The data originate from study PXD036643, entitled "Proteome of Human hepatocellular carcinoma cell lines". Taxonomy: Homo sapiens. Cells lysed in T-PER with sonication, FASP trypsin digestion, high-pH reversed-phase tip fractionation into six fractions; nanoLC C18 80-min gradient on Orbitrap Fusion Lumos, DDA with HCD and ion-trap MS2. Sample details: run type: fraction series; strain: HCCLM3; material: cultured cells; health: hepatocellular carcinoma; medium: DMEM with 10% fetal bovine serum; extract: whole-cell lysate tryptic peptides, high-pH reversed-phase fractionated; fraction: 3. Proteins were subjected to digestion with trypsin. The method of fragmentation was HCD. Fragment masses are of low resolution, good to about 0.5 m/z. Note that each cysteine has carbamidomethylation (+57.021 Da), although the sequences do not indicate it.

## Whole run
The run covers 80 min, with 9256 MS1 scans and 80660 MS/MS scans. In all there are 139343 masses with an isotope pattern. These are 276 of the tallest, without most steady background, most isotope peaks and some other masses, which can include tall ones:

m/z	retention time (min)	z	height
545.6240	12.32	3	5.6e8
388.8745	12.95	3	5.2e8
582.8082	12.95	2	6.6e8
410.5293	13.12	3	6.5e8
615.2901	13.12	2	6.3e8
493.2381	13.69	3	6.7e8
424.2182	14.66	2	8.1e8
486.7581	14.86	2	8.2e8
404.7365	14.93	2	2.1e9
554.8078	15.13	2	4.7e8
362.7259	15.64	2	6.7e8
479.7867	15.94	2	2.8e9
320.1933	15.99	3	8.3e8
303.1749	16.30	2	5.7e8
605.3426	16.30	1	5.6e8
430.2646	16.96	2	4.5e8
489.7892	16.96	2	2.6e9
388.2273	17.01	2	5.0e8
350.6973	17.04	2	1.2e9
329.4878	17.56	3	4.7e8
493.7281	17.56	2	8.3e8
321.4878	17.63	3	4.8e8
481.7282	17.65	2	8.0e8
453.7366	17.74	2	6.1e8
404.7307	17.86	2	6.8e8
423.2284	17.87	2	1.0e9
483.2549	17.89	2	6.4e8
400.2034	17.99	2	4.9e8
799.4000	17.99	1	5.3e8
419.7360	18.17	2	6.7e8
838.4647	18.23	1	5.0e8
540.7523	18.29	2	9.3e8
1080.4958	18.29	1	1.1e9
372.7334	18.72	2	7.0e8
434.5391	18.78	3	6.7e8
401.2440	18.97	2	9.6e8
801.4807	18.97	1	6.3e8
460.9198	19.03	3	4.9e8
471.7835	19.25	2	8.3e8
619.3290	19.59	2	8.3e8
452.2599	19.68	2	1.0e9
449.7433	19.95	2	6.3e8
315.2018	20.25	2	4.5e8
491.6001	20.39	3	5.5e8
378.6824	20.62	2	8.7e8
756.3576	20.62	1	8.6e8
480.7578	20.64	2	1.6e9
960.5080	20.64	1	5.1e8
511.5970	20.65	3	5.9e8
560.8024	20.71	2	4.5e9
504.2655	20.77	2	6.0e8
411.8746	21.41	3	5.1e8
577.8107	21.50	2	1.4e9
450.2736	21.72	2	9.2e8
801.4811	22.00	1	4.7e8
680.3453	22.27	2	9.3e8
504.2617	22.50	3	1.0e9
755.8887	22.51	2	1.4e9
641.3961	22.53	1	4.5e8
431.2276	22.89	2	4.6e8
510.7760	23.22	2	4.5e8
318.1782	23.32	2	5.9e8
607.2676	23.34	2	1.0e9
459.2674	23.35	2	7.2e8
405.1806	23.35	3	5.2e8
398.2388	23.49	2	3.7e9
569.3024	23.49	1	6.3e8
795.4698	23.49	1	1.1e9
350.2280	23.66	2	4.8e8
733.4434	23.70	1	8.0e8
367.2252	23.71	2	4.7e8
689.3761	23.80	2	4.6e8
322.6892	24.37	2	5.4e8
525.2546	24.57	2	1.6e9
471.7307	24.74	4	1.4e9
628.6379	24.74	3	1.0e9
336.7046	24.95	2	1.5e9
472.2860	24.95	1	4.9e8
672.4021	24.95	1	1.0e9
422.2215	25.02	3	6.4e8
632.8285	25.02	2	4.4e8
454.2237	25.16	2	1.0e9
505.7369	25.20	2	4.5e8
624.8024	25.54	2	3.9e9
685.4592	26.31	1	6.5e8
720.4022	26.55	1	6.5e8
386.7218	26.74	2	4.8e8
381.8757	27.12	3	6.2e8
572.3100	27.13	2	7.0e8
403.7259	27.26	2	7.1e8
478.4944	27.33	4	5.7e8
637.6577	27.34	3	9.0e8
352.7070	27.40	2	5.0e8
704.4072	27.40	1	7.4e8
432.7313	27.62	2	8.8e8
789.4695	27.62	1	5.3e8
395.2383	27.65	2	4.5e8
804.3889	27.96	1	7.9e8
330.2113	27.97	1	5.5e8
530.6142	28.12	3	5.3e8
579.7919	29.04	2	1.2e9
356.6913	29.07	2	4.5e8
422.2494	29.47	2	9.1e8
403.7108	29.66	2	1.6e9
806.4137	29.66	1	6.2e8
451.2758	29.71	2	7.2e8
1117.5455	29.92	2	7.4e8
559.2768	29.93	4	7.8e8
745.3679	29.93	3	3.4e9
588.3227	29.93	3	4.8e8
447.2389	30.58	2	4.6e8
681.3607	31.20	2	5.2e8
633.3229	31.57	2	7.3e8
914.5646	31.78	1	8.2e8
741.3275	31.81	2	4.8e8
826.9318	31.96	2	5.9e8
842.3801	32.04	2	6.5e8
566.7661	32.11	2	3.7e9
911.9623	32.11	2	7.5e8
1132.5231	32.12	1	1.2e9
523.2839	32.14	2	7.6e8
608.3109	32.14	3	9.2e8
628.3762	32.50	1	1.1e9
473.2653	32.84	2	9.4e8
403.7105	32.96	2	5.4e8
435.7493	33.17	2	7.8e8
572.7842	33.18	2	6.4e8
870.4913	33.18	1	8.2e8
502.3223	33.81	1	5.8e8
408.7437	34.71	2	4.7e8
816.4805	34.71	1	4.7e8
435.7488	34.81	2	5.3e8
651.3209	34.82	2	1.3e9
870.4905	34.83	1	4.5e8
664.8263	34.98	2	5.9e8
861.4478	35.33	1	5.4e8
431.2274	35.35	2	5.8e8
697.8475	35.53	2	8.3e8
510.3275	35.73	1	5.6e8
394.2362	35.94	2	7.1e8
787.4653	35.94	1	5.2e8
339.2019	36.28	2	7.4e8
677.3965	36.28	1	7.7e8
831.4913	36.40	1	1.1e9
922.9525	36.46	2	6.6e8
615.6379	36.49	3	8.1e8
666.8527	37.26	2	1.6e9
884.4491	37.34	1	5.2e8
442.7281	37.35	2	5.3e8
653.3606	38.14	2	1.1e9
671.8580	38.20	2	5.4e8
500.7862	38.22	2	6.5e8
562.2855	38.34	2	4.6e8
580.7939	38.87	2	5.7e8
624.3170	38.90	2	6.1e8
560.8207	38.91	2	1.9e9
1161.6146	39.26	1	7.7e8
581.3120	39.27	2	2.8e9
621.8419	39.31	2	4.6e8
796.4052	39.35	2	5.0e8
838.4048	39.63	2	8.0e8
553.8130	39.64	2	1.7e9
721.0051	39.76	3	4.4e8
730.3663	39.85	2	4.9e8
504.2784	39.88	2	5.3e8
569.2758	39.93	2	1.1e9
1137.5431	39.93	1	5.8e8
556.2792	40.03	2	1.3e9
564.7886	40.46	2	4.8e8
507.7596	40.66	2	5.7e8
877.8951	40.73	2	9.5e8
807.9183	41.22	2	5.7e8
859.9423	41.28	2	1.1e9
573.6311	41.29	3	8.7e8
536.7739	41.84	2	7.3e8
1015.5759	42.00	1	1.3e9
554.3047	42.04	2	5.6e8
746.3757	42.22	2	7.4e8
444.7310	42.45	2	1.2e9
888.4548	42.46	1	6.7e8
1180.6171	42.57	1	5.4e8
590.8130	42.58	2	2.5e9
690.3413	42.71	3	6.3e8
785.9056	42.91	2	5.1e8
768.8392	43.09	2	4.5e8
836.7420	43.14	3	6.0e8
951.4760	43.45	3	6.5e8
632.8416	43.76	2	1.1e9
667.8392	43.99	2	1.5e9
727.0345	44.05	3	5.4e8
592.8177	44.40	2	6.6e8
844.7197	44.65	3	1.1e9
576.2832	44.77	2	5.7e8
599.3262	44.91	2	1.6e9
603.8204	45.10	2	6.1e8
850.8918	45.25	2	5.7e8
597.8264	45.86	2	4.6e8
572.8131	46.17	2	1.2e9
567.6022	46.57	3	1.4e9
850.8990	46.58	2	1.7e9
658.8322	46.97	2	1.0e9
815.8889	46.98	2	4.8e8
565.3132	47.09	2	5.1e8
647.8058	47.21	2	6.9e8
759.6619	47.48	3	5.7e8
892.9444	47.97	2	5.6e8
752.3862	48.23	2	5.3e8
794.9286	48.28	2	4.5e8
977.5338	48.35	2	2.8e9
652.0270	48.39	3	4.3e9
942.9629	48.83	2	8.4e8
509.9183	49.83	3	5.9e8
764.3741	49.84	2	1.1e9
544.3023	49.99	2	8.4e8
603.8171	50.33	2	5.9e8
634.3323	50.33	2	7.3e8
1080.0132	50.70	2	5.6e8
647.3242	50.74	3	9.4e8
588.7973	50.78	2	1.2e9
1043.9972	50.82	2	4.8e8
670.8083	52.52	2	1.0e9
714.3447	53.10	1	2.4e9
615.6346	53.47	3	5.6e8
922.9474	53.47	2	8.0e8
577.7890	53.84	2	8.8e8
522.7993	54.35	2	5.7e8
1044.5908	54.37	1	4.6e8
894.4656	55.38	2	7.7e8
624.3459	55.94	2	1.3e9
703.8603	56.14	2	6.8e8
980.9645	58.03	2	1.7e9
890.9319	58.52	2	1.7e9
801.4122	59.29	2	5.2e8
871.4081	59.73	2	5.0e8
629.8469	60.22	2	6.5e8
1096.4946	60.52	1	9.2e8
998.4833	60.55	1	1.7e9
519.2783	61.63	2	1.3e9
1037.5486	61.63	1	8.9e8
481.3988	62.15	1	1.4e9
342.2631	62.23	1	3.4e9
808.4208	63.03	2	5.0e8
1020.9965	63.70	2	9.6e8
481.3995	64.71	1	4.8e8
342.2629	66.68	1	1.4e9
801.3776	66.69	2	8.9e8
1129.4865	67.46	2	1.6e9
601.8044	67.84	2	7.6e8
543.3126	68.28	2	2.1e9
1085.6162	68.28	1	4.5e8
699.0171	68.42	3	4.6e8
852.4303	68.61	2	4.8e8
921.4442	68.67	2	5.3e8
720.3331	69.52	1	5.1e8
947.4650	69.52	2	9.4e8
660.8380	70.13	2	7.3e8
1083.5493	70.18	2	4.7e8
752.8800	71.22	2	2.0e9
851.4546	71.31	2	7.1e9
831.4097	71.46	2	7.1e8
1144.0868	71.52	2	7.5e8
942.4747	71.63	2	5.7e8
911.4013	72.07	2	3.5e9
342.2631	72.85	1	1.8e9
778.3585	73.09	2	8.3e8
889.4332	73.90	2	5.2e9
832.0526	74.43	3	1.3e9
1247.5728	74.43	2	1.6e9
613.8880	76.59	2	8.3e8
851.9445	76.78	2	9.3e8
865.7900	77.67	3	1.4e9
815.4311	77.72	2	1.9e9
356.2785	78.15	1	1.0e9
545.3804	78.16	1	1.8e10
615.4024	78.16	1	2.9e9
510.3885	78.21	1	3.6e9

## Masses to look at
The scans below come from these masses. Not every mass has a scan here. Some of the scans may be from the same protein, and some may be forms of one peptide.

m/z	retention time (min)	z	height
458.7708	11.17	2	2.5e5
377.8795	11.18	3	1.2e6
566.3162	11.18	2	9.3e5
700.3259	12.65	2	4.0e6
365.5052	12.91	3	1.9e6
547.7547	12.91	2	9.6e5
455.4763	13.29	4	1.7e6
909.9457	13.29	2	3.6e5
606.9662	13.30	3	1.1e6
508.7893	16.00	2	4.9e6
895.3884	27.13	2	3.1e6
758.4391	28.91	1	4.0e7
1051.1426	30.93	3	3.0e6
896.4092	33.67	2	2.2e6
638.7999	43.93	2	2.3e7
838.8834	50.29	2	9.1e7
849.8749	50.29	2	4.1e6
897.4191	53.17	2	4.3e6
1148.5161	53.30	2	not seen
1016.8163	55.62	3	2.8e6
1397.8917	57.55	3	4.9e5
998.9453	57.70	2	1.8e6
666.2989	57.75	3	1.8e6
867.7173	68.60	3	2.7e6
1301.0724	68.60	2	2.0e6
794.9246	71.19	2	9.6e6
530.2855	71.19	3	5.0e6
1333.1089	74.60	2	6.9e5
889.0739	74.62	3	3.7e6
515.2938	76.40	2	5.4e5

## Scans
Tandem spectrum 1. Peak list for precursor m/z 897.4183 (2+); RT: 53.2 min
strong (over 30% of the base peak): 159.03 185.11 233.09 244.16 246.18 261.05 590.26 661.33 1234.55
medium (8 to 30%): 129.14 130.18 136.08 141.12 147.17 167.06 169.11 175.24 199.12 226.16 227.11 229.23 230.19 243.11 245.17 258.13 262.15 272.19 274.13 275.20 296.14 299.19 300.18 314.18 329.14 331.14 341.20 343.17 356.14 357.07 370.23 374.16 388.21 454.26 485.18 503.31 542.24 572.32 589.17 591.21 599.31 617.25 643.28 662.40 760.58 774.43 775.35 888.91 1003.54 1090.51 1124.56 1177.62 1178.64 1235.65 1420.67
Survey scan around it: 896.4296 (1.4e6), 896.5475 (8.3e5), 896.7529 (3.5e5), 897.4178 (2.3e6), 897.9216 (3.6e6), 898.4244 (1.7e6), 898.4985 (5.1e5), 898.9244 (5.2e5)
Candidate: EMLWGSSTQLASDGSPK - confident
Fragment assignments:
129.14,y1-H2O
147.17,y1
159.03,imm. W
226.16,y2-H2O
227.11,y2-NH3
233.09,a2
243.11,b2-H2O
244.16,y2
261.05,b2
314.18,y3-NH3
331.14,y3
356.14,b3-H2O
370.23,y4-H2O
374.16,b3
388.21,y4
485.18,y5-H2O
503.31,y5
542.24,b4-H2O
589.17,a5 or y12++
590.26,y6
591.21,y6 iso1
599.31,b5-H2O
617.25,b5
643.28,y7-H2O
661.33,y7
662.40,y7 iso1
774.43,y8
775.35,y8 iso1
1003.54,y10
1090.51,y11
1177.62,y12
1234.55,y13
1235.65,y13 iso1
1420.67,y14

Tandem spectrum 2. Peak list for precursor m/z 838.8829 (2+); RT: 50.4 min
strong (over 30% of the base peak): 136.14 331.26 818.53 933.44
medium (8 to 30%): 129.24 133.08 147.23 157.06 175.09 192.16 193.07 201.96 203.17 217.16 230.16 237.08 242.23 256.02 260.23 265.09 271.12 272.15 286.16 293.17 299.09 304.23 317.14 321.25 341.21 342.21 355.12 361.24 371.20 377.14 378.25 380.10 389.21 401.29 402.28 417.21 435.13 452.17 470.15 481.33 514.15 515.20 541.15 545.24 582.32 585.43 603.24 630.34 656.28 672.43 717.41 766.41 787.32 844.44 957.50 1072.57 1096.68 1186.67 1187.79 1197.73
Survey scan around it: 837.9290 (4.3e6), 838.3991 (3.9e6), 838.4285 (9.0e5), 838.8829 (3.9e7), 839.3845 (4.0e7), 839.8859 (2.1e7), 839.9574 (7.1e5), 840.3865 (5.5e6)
Candidate: SDGGYTYDTSDLAAIK - confident
Fragment assignments:
136.14,imm. Y
147.23,y1
175.09,a2
203.17,b2
242.23,y2-H2O or b3-H2O
260.23,y2 or b3
299.09,b4-H2O
317.14,b4
331.26,y3
402.28,y4
452.17,a5
515.20,y5
630.34,y6
717.41,y7
818.53,y8
933.44,y9
1096.68,y10
1197.73,y11

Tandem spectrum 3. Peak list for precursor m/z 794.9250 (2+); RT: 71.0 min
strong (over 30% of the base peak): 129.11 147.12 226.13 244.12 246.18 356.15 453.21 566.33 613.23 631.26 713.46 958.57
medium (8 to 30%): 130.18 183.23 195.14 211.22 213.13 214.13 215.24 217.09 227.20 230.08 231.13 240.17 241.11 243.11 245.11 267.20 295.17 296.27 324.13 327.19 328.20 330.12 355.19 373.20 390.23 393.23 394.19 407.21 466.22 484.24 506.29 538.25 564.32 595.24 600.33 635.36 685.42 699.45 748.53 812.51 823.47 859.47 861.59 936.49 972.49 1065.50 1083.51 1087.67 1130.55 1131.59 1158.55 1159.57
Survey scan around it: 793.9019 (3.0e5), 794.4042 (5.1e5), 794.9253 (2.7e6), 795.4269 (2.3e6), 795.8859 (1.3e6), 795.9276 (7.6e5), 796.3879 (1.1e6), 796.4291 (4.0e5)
Candidate: EEDKEPLIELFVK - confident
Fragment assignments:
129.11,y1-H2O
147.12,y1
231.13,a2
241.11,b2-H2O
246.18,y2
356.15,b3-H2O
393.23,y3
484.24,b4-H2O
506.29,y4
613.23,b5-H2O
631.26,b5
635.36,y5
748.53,y6
823.47,b7-H2O
861.59,y7
936.49,b8-H2O
958.57,y8
1065.50,b9-H2O
1083.51,b9
1087.67,y9

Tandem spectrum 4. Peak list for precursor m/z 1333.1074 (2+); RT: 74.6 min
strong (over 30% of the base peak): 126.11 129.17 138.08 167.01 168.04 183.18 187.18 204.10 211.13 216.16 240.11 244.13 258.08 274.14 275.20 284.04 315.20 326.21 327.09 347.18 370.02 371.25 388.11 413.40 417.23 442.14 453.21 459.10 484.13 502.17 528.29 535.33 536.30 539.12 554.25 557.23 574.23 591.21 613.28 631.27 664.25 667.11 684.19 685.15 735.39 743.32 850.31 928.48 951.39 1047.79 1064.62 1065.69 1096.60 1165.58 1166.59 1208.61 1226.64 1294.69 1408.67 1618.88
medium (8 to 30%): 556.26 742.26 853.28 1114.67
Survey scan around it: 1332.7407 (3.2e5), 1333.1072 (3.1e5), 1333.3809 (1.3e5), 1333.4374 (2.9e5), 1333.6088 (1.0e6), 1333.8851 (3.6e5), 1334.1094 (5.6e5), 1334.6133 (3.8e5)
Candidate: NTGDADQWCPLLETLTDAEMEKK - confident
Fragment assignments:
129.17,y1-H2O
216.16,b2
275.20,y2
388.11,b4
442.14,b5-NH3
459.10,b5
535.33,y4
556.26,b6-H2O
557.23,b6-NH3
574.23,b6
664.25,y5
684.19,b7-H2O
735.39,y6
850.31,y7
951.39,y8
1064.62,y9
1065.69,y9 iso1
1165.58,y10
1166.59,y10 iso1
1294.69,y11

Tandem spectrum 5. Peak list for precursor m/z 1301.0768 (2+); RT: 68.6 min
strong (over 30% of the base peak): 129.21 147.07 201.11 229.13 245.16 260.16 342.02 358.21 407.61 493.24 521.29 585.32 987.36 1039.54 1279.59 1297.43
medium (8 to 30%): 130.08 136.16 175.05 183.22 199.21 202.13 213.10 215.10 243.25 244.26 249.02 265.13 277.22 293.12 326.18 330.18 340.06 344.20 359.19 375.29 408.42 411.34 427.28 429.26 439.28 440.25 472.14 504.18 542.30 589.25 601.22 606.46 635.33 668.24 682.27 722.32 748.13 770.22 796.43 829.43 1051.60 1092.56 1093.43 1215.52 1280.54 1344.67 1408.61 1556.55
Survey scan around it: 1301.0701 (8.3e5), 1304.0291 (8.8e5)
Candidate: LDEYLNSPLPDEIDENSMEDIK plus a sodium ion in place of a proton (+21.982 Da), site not determined - fairly confident
Fragment assignments:
129.21,y1-H2O
136.16,imm. Y
147.07,y1
201.11,a2
229.13,b2
243.25,y2-NH3
260.16,y2
330.18,a3
340.06,b3-H2O
358.21,b3
359.19,b3 iso1
375.29,y3
493.24,a4
504.18,y4
521.29,b4
606.46,a5
635.33,y5
722.32,y6
748.13,b6
987.36,y8
1215.52,y10
1344.67,y11
1556.55,y13

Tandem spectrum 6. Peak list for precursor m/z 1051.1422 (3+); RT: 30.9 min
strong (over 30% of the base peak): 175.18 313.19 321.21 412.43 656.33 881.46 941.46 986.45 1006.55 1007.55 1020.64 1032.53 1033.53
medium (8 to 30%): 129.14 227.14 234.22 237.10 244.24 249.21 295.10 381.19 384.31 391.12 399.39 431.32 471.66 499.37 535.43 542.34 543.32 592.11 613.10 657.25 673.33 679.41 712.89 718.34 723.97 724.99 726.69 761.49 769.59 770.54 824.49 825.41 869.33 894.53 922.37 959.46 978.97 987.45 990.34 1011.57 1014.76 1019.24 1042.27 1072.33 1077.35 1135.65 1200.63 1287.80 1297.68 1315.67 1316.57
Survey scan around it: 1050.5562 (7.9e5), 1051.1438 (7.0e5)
Candidate: SRHPSSSSDTWSHSQSSDTIVSDGSTLSSK at M+1 - fairly confident
Fragment assignments:
129.14,y1-H2O
227.14,b2-NH3
234.22,y2
244.24,b2
321.21,y3
381.19,b3
535.43,y5
679.41,y7
770.54,b14++
881.46,y9
941.46,b9
978.97,b18++
1020.64,b19-H2O++
1135.65,b21++
1297.68,b12-H2O
1315.67,b12

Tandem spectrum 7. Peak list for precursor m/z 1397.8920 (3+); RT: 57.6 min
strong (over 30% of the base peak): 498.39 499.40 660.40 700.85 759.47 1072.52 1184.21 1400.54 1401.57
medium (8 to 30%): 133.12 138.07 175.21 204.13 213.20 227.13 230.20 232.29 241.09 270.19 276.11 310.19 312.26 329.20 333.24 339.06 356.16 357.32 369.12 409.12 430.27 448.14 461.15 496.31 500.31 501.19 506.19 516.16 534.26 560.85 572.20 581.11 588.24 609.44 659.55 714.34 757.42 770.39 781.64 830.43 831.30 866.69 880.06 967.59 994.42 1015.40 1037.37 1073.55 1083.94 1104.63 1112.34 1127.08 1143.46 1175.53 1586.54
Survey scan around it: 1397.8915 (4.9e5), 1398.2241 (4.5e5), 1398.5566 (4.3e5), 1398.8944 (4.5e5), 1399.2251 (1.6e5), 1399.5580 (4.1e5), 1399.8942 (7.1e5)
Candidate: GDCDLPEFCPGDSSQCPPDVSLGDGEPCAGGQAVCMHGR - fairly confident
Fragment assignments:
175.21,y1
232.29,y2
333.24,b3
369.12,y3
430.27,b4-H2O
448.14,b4
660.40,y5
700.85,y13++
757.42,y22+++
759.47,y6
830.43,y7
880.06,y17++ or y25-H2O+++
1015.40,y9
1072.52,y10
1073.55,y10 iso1
1143.46,y11
1184.21,y23++
1400.54,y13
1401.57,y13 iso1
1586.54,y15

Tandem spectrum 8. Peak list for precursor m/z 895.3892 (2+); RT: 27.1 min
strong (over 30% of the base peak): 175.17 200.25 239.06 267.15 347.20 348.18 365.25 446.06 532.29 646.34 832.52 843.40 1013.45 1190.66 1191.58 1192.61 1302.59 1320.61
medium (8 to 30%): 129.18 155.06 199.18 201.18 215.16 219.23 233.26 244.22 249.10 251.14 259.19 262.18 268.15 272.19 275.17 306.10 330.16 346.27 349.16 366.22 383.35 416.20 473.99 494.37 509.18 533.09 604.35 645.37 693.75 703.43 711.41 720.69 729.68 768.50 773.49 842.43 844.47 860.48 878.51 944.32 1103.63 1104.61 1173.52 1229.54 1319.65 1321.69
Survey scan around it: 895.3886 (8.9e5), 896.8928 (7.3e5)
Candidate: no confident match

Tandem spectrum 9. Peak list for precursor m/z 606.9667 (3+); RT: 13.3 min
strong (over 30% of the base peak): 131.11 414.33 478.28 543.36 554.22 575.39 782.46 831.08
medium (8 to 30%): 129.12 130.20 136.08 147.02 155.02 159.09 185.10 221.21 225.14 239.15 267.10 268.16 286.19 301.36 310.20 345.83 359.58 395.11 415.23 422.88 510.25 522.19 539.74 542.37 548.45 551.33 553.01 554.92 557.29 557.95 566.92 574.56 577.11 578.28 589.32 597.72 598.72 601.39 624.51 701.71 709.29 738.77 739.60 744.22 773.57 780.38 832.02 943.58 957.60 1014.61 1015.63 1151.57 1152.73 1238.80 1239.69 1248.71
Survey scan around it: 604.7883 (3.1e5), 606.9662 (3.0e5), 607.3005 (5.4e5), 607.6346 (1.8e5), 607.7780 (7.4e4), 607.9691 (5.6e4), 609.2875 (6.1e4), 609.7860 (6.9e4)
Candidate: SAPSTHSHAYTQHPGIK - confident
Fragment assignments:
129.12,y1-H2O
131.11,a2
136.08,imm. Y
147.02,y1
159.09,b2
414.33,y4
415.23,y4 iso1
522.19,y14+++
551.33,y5
554.22,y15+++
738.77,y13++
773.57,y14-H2O++
780.38,y7 or b15++
782.46,y14++
831.08,y15++
943.58,y8
1014.61,y9
1015.63,y9 iso1
1151.57,y10
1152.73,y10 iso1

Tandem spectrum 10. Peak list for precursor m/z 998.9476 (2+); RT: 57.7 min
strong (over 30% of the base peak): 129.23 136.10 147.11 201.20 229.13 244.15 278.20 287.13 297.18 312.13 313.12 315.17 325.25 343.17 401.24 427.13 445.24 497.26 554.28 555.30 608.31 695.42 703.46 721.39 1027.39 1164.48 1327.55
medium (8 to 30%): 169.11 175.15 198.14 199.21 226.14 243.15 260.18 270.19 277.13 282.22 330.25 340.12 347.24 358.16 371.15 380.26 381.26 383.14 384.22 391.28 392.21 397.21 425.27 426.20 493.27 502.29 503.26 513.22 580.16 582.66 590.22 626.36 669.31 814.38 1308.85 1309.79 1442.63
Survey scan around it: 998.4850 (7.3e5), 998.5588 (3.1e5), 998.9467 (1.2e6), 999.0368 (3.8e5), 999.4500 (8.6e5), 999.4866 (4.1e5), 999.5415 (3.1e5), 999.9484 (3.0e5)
Candidate: EGGVIVDYHGCDFFPER - confident
Fragment assignments:
136.10,imm. Y
169.11,b2-H2O
175.15,y1
226.14,b3-H2O
244.15,b3
287.13,y2-NH3
315.17,a4
325.25,b4-H2O
343.17,b4
383.14,y3-H2O
384.22,y3-NH3
401.24,y3
582.66,y9++
695.42,y5
1027.39,y8
1164.48,y9
1327.55,y10
1442.63,y11

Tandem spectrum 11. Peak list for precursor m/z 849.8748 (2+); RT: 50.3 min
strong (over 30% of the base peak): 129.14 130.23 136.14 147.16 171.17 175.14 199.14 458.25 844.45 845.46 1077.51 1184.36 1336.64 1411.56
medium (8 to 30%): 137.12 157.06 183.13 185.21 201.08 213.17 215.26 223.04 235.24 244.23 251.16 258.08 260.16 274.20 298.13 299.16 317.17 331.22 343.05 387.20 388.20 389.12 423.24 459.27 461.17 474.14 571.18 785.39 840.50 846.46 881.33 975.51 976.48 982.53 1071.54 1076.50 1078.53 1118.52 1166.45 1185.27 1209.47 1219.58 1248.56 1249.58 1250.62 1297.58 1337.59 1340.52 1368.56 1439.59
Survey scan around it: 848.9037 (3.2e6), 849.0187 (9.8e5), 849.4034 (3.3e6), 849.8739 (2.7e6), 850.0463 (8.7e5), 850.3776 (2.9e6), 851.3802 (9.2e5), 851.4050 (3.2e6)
Candidate: none found

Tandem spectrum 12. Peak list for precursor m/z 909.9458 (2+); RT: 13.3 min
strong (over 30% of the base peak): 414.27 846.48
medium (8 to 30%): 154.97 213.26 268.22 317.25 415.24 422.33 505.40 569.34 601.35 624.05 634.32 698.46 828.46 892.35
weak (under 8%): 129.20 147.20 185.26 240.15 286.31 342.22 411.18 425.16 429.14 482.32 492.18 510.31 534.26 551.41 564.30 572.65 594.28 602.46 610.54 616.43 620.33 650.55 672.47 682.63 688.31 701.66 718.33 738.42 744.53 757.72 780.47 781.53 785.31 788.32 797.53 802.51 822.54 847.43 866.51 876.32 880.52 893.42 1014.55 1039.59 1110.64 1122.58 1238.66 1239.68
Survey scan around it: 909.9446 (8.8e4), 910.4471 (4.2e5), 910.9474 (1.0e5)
Same neutral mass as scan 9, at another charge and at about the same time. Recurring here: scan 9's y1, y4, y5 and y9.
Candidate: SAPSTHSHAYTQHPGIK - confident
Fragment assignments:
129.20,y1-H2O
147.20,y1
317.25,y3
414.27,y4
415.24,y4 iso1
534.26,y5-NH3
551.41,y5
780.47,y7
866.51,y16++
876.32,b9
1014.55,y9
1039.59,b10
1122.58,b11-H2O
1238.66,y11
1239.68,y11 iso1

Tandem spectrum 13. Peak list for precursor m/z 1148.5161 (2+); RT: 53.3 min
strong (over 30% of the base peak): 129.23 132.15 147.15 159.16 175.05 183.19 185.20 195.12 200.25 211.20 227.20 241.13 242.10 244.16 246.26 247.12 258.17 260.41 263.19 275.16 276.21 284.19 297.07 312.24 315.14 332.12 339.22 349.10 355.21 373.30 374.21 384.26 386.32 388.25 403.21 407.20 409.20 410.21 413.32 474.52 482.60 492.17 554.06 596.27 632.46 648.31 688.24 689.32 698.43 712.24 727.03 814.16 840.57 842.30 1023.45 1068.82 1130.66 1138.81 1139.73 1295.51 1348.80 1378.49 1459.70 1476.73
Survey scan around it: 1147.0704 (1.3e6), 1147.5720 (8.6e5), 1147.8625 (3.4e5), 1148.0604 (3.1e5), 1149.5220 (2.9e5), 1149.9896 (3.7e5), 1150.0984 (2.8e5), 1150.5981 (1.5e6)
Candidate: NCGCLGASPNLEQLQEENLK, carrying a sodium ion in place of a proton (+21.982 Da) at an undetermined site - tentative
Fragment assignments:
147.15,y1
275.16,b2
332.12,b3
374.21,y3
492.17,b4
632.46,y5
1139.73,precursor-H2O++
1295.51,b12
1476.73,y12

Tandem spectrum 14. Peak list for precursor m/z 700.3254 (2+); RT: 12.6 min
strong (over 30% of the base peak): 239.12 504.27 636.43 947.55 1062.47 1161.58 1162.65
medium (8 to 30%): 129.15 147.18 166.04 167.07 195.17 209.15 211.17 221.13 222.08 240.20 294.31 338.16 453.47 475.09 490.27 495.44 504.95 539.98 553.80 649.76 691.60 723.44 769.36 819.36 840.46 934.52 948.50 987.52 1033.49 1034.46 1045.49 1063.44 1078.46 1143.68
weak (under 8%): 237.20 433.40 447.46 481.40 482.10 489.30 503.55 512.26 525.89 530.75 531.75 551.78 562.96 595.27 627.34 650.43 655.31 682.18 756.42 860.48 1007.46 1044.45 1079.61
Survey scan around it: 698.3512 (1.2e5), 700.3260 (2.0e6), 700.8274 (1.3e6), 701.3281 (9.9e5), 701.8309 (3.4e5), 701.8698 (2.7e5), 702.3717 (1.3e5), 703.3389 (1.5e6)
Candidate: not identified

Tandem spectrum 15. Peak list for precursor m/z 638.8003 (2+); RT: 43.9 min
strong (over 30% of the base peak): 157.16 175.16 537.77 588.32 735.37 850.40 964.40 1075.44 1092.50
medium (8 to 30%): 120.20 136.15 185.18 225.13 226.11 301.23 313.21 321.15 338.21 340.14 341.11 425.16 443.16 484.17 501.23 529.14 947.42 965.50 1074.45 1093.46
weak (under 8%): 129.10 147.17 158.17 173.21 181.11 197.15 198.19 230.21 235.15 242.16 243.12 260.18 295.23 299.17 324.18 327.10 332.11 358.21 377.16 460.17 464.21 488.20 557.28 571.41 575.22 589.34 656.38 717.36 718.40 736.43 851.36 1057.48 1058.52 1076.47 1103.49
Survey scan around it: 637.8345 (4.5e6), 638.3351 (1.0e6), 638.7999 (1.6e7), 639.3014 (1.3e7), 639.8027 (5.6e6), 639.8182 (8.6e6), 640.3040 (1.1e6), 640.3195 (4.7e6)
Candidate: AIQNDFSYYR - confident
Fragment assignments:
120.20,imm. F
136.15,imm. Y
157.16,a2
175.16,y1
185.18,b2
295.23,b3-H2O
313.21,b3
321.15,y2-NH3
338.21,y2
484.17,y3-NH3
501.23,y3
537.77,y8-H2O++
588.32,y4
589.34,y4 iso1
717.36,y5-H2O
735.37,y5
736.43,y5 iso1
850.40,y6
851.36,y6 iso1
947.42,y7-NH3
964.40,y7
965.50,y7 iso1
1074.45,y8-H2O
1075.44,y8-NH3
1076.47,y8-NH3 iso1
1092.50,y8
1093.46,y8 iso1

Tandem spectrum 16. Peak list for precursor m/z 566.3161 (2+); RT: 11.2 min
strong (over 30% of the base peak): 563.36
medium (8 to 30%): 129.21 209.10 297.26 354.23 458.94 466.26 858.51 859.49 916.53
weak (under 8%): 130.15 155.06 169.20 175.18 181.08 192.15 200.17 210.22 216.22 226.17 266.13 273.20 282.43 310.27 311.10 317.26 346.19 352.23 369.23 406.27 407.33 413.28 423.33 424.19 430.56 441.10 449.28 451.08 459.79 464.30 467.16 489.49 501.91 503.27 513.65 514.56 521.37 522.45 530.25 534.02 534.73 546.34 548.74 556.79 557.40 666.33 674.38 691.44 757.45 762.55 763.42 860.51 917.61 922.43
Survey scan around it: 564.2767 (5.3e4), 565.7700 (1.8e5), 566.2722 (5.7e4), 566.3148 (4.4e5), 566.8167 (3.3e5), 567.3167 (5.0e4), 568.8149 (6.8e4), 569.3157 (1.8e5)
Candidate: SQGPAKPPPPR - confident
Fragment assignments:
175.18,y1
216.22,b2
273.20,b3
369.23,y3
424.19,b5-NH3
449.28,y4-NH3
458.94,y9++
466.26,y4
467.16,y4 iso1
546.34,y5-NH3
563.36,y5
666.33,b7
674.38,y6-NH3
691.44,y6
762.55,y7
763.42,b8
859.49,y8
860.51,b9
916.53,y9
917.61,y9 iso1

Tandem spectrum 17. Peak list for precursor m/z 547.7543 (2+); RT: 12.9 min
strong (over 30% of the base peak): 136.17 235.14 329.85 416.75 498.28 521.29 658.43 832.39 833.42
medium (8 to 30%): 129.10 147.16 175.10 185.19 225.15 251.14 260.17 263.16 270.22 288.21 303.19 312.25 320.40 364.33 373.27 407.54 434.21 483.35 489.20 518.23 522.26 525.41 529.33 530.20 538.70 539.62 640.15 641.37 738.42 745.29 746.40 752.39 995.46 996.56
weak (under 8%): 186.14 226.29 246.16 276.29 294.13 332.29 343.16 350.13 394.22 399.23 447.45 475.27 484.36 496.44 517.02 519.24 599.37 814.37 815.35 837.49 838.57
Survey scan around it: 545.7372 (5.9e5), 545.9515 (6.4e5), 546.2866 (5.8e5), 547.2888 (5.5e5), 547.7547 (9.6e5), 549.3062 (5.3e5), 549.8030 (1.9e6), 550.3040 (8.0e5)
Candidate: VYSSHSMGAR - confident
Fragment assignments:
136.17,imm. Y
175.10,y1
235.14,a2
246.16,y2
263.16,b2
303.19,y3
329.85,y6++
332.29,b3-H2O
350.13,b3
373.27,y7++
416.75,y8++
434.21,y4
498.28,y9++
521.29,y5
522.26,y5 iso1
538.70,precursor-H2O++
658.43,y6
745.29,y7
746.40,y7 iso1
814.37,y8-H2O
815.35,y8-NH3
832.39,y8
833.42,y8 iso1
995.46,y9
996.56,y9 iso1

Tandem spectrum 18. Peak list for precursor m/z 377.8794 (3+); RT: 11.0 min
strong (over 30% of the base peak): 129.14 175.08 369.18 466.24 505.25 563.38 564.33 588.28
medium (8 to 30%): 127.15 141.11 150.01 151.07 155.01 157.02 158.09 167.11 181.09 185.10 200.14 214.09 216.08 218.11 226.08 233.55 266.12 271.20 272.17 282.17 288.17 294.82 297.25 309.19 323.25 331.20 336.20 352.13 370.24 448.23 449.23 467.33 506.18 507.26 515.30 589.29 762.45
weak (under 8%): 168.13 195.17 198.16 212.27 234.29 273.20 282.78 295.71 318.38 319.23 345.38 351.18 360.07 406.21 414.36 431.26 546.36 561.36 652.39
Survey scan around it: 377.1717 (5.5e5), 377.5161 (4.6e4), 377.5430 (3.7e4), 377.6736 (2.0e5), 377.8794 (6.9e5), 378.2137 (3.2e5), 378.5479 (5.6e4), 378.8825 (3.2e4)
Same neutral mass as scan 16, in a different charge state and at about the same time. Recurring here: scan 16's b2, y1, y3, y4, y5 and y7.
Candidate: SQGPAKPPPPR - confident
Fragment assignments:
175.08,y1
185.10,y3++
198.16,b2-H2O
212.27,b5-H2O++
216.08,b2
272.17,y2
282.17,y5++
351.18,y3-H2O
352.13,b4-H2O or y3-NH3
369.18,y3
448.23,y4-H2O
466.24,y4
467.33,y4 iso1
563.38,y5
564.33,y5 iso1
762.45,y7

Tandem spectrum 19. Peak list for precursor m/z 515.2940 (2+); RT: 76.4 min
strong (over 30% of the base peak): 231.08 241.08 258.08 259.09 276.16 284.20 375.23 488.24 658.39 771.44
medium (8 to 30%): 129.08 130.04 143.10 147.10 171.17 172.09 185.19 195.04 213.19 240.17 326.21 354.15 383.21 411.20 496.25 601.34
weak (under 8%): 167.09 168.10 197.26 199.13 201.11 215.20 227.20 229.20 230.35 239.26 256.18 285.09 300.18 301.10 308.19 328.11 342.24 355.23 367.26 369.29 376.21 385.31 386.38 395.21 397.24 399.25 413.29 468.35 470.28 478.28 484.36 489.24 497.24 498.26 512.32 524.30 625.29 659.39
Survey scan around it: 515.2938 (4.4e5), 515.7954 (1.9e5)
Candidate: EEIGILVEK - confident
Fragment assignments:
129.08,y1-H2O
147.10,y1
231.08,a2
241.08,b2-H2O
258.08,y2-H2O
259.09,b2
276.16,y2
354.15,b3-H2O
375.23,y3
376.21,y3 iso1
411.20,b4-H2O
470.28,y4-H2O
488.24,y4
489.24,y4 iso1
524.30,b5-H2O
601.34,y5
658.39,y6
659.39,y6 iso1
771.44,y7

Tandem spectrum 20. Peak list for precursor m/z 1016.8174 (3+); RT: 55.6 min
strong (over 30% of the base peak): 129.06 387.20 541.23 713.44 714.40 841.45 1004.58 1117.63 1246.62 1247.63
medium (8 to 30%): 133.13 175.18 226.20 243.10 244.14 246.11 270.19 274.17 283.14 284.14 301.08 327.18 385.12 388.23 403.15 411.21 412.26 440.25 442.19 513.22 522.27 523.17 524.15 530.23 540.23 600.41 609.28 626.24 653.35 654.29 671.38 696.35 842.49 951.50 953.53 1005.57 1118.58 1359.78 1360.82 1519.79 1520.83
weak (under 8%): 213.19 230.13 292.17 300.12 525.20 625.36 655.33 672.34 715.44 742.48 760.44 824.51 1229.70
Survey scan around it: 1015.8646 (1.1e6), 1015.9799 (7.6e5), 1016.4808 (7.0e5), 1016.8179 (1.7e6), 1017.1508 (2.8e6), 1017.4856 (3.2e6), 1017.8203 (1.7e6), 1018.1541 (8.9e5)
Candidate: QGDKEIGPDGDSCAVCIELYKPNDLVR - confident
Fragment assignments:
175.18,y1
274.17,y2
283.14,b3-H2O
301.08,b3
387.20,y3
388.23,y3 iso1
411.21,b4-H2O
412.26,b4-NH3 or y7-H2O++
530.23,a5
540.23,b5-H2O
541.23,b5-NH3
600.41,b12++
653.35,b6-H2O
654.29,b6-NH3
655.33,b6-NH3 iso1
671.38,b6
696.35,y6-NH3
713.44,y6
714.40,y6 iso1
760.44,y12++
824.51,y7-NH3
841.45,y7
842.49,y7 iso1
1004.58,y8
1005.57,y8 iso1
1117.63,y9
1118.58,y9 iso1
1229.70,y10-NH3
1246.62,y10
1247.63,y10 iso1
1359.78,y11
1360.82,y11 iso1
1519.79,y12
1520.83,y12 iso1

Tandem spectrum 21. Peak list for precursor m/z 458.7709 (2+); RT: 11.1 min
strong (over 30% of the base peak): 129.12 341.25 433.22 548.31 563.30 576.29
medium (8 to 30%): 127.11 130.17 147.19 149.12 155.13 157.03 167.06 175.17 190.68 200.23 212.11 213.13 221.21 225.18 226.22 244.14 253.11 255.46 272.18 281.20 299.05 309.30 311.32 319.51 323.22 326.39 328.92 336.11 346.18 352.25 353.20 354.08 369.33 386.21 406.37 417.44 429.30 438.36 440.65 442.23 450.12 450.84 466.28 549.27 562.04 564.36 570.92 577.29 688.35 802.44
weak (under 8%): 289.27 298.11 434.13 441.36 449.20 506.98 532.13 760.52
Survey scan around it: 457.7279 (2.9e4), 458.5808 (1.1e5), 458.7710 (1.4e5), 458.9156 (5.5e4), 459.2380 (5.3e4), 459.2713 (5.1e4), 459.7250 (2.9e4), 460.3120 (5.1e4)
Against scan 18, the neutral mass is about 215.09 Da lighter. The two peak together, so the shorter may have broken off the longer in the ion source. Shared peaks include that scan's y1, y2, y3, y4 and y5.
Candidate: GPAKPPPPR - confident
Fragment assignments:
127.11,a2
155.13,b2
175.17,y1
272.18,y2
346.18,y6++
352.25,y3-NH3
369.33,y3
433.22,b5-H2O
434.13,b5-H2O iso1
449.20,y4-NH3
466.28,y4
548.31,b6
549.27,b6 iso1
563.30,y5
564.36,y5 iso1

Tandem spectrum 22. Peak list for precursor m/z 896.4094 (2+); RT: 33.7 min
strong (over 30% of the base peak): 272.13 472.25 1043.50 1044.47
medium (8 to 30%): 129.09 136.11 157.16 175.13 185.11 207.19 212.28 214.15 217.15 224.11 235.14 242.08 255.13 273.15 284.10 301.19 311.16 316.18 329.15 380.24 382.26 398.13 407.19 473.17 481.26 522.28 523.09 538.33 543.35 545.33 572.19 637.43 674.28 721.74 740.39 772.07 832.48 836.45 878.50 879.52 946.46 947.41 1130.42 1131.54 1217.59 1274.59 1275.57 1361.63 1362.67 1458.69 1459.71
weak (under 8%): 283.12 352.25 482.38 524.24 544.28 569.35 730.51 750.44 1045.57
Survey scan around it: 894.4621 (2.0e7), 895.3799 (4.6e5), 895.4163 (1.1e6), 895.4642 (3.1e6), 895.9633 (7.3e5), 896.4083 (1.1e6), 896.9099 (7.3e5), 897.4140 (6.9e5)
Candidate: FSVPSGSSPGSQSDAEPR - confident
Fragment assignments:
157.16,y1-H2O
175.13,y1
207.19,a2
217.15,b2-H2O
235.14,b2
255.13,y2-NH3
272.13,y2
316.18,b3-H2O
472.25,y4
473.17,y4 iso1
522.28,y10++
569.35,y5-H2O
674.28,y6
946.46,y9
947.41,y9 iso1
1043.50,y10
1044.47,y10 iso1
1130.42,y11
1131.54,y11 iso1
1217.59,y12
1274.59,y13
1275.57,y13 iso1
1361.63,y14
1362.67,y14 iso1
1458.69,y15
1459.71,y15 iso1

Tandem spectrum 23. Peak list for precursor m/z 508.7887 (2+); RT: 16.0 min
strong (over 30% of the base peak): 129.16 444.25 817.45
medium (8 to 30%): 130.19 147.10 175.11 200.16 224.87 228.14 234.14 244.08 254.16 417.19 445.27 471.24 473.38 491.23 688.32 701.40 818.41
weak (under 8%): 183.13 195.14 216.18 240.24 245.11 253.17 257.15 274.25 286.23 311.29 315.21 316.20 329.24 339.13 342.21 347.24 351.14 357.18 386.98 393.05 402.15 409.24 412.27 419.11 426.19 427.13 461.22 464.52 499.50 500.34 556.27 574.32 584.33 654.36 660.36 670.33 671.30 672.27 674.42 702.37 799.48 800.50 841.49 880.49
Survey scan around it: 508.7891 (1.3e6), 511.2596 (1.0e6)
Candidate: AKENLNLSK - confident
Fragment assignments:
129.16,y1-H2O
147.10,y1
183.13,b2-NH3
200.16,b2
216.18,y2-H2O
234.14,y2
347.24,y3
409.24,y7++
426.19,b4-NH3
444.25,y4-NH3
445.27,y4-NH3 iso1
461.22,y4
473.38,y8++
556.27,b5
574.32,y5
670.33,b6
688.32,y6
799.48,y7-H2O
817.45,y7
818.41,y7 iso1

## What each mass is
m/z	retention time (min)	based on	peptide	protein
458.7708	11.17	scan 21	GPAKPPPPR	ADAM15
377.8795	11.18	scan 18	SQGPAKPPPPR	ADAM15
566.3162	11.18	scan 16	SQGPAKPPPPR	ADAM15
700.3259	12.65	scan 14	unassigned	-
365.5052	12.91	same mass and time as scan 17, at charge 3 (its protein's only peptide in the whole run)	VYSSHSMGAR	NCKAP5L (rests on one peptide)
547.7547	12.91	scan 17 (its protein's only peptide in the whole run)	VYSSHSMGAR	NCKAP5L (rests on one peptide)
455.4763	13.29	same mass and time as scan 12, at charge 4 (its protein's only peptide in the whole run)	SAPSTHSHAYTQHPGIK	ZNF532 (rests on one peptide)
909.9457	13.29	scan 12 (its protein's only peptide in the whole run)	SAPSTHSHAYTQHPGIK	ZNF532 (rests on one peptide)
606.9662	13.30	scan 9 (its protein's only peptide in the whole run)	SAPSTHSHAYTQHPGIK	ZNF532 (rests on one peptide)
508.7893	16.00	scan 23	AKENLNLSK	WDHD1
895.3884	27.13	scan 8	unassigned	-
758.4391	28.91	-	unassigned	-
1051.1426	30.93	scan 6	SRHPSSSSDTWSHSQSSDTIVSDGSTLSSK at M+1	NHSL3
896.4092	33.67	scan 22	FSVPSGSSPGSQSDAEPR	CEP192
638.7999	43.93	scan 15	AIQNDFSYYR	CYRIB (or a close relative)
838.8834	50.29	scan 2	SDGGYTYDTSDLAAIK	RARS1
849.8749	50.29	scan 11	unassigned	-
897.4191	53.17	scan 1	EMLWGSSTQLASDGSPK	DOCK11
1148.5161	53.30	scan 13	NCGCLGASPNLEQLQEENLK plus a sodium ion in place of a proton (+21.982 Da), site not determined (only a guess)	RARS1, if the peptide is right
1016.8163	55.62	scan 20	QGDKEIGPDGDSCAVCIELYKPNDLVR	RNF128
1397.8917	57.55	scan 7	GDCDLPEFCPGDSSQCPPDVSLGDGEPCAGGQAVCMHGR	ADAM15
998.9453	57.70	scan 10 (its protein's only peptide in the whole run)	EGGVIVDYHGCDFFPER	AK6 (rests on one peptide)
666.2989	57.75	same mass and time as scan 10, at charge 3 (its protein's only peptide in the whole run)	EGGVIVDYHGCDFFPER	AK6 (rests on one peptide)
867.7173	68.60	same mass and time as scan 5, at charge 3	LDEYLNSPLPDEIDENSMEDIK, carrying a sodium ion in place of a proton (+21.982 Da) at an undetermined site	CLIC4
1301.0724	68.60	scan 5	LDEYLNSPLPDEIDENSMEDIK, carrying a sodium ion in place of a proton (+21.982 Da) at an undetermined site	CLIC4
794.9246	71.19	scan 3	EEDKEPLIELFVK	CLIC4
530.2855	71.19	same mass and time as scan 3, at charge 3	EEDKEPLIELFVK	CLIC4
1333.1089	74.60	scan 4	NTGDADQWCPLLETLTDAEMEKK	SMARCB1
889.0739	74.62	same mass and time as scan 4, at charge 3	NTGDADQWCPLLETLTDAEMEKK	SMARCB1
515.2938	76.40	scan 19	EEIGILVEK	PSMC4

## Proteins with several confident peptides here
- Scans 3 and 5: 2 peptides of Chloride intracellular channel protein 4 (CLIC4, Q9Y696). These scans cover residues 12-24 and 151-172 of its 253 residues.
- Scans 7, 16, 18 and 21: 3 peptides of Disintegrin and metalloproteinase domain-containing protein 15 (ADAM15, Q13444). These scans cover residues 485-523 and 809-819 of its 863 residues.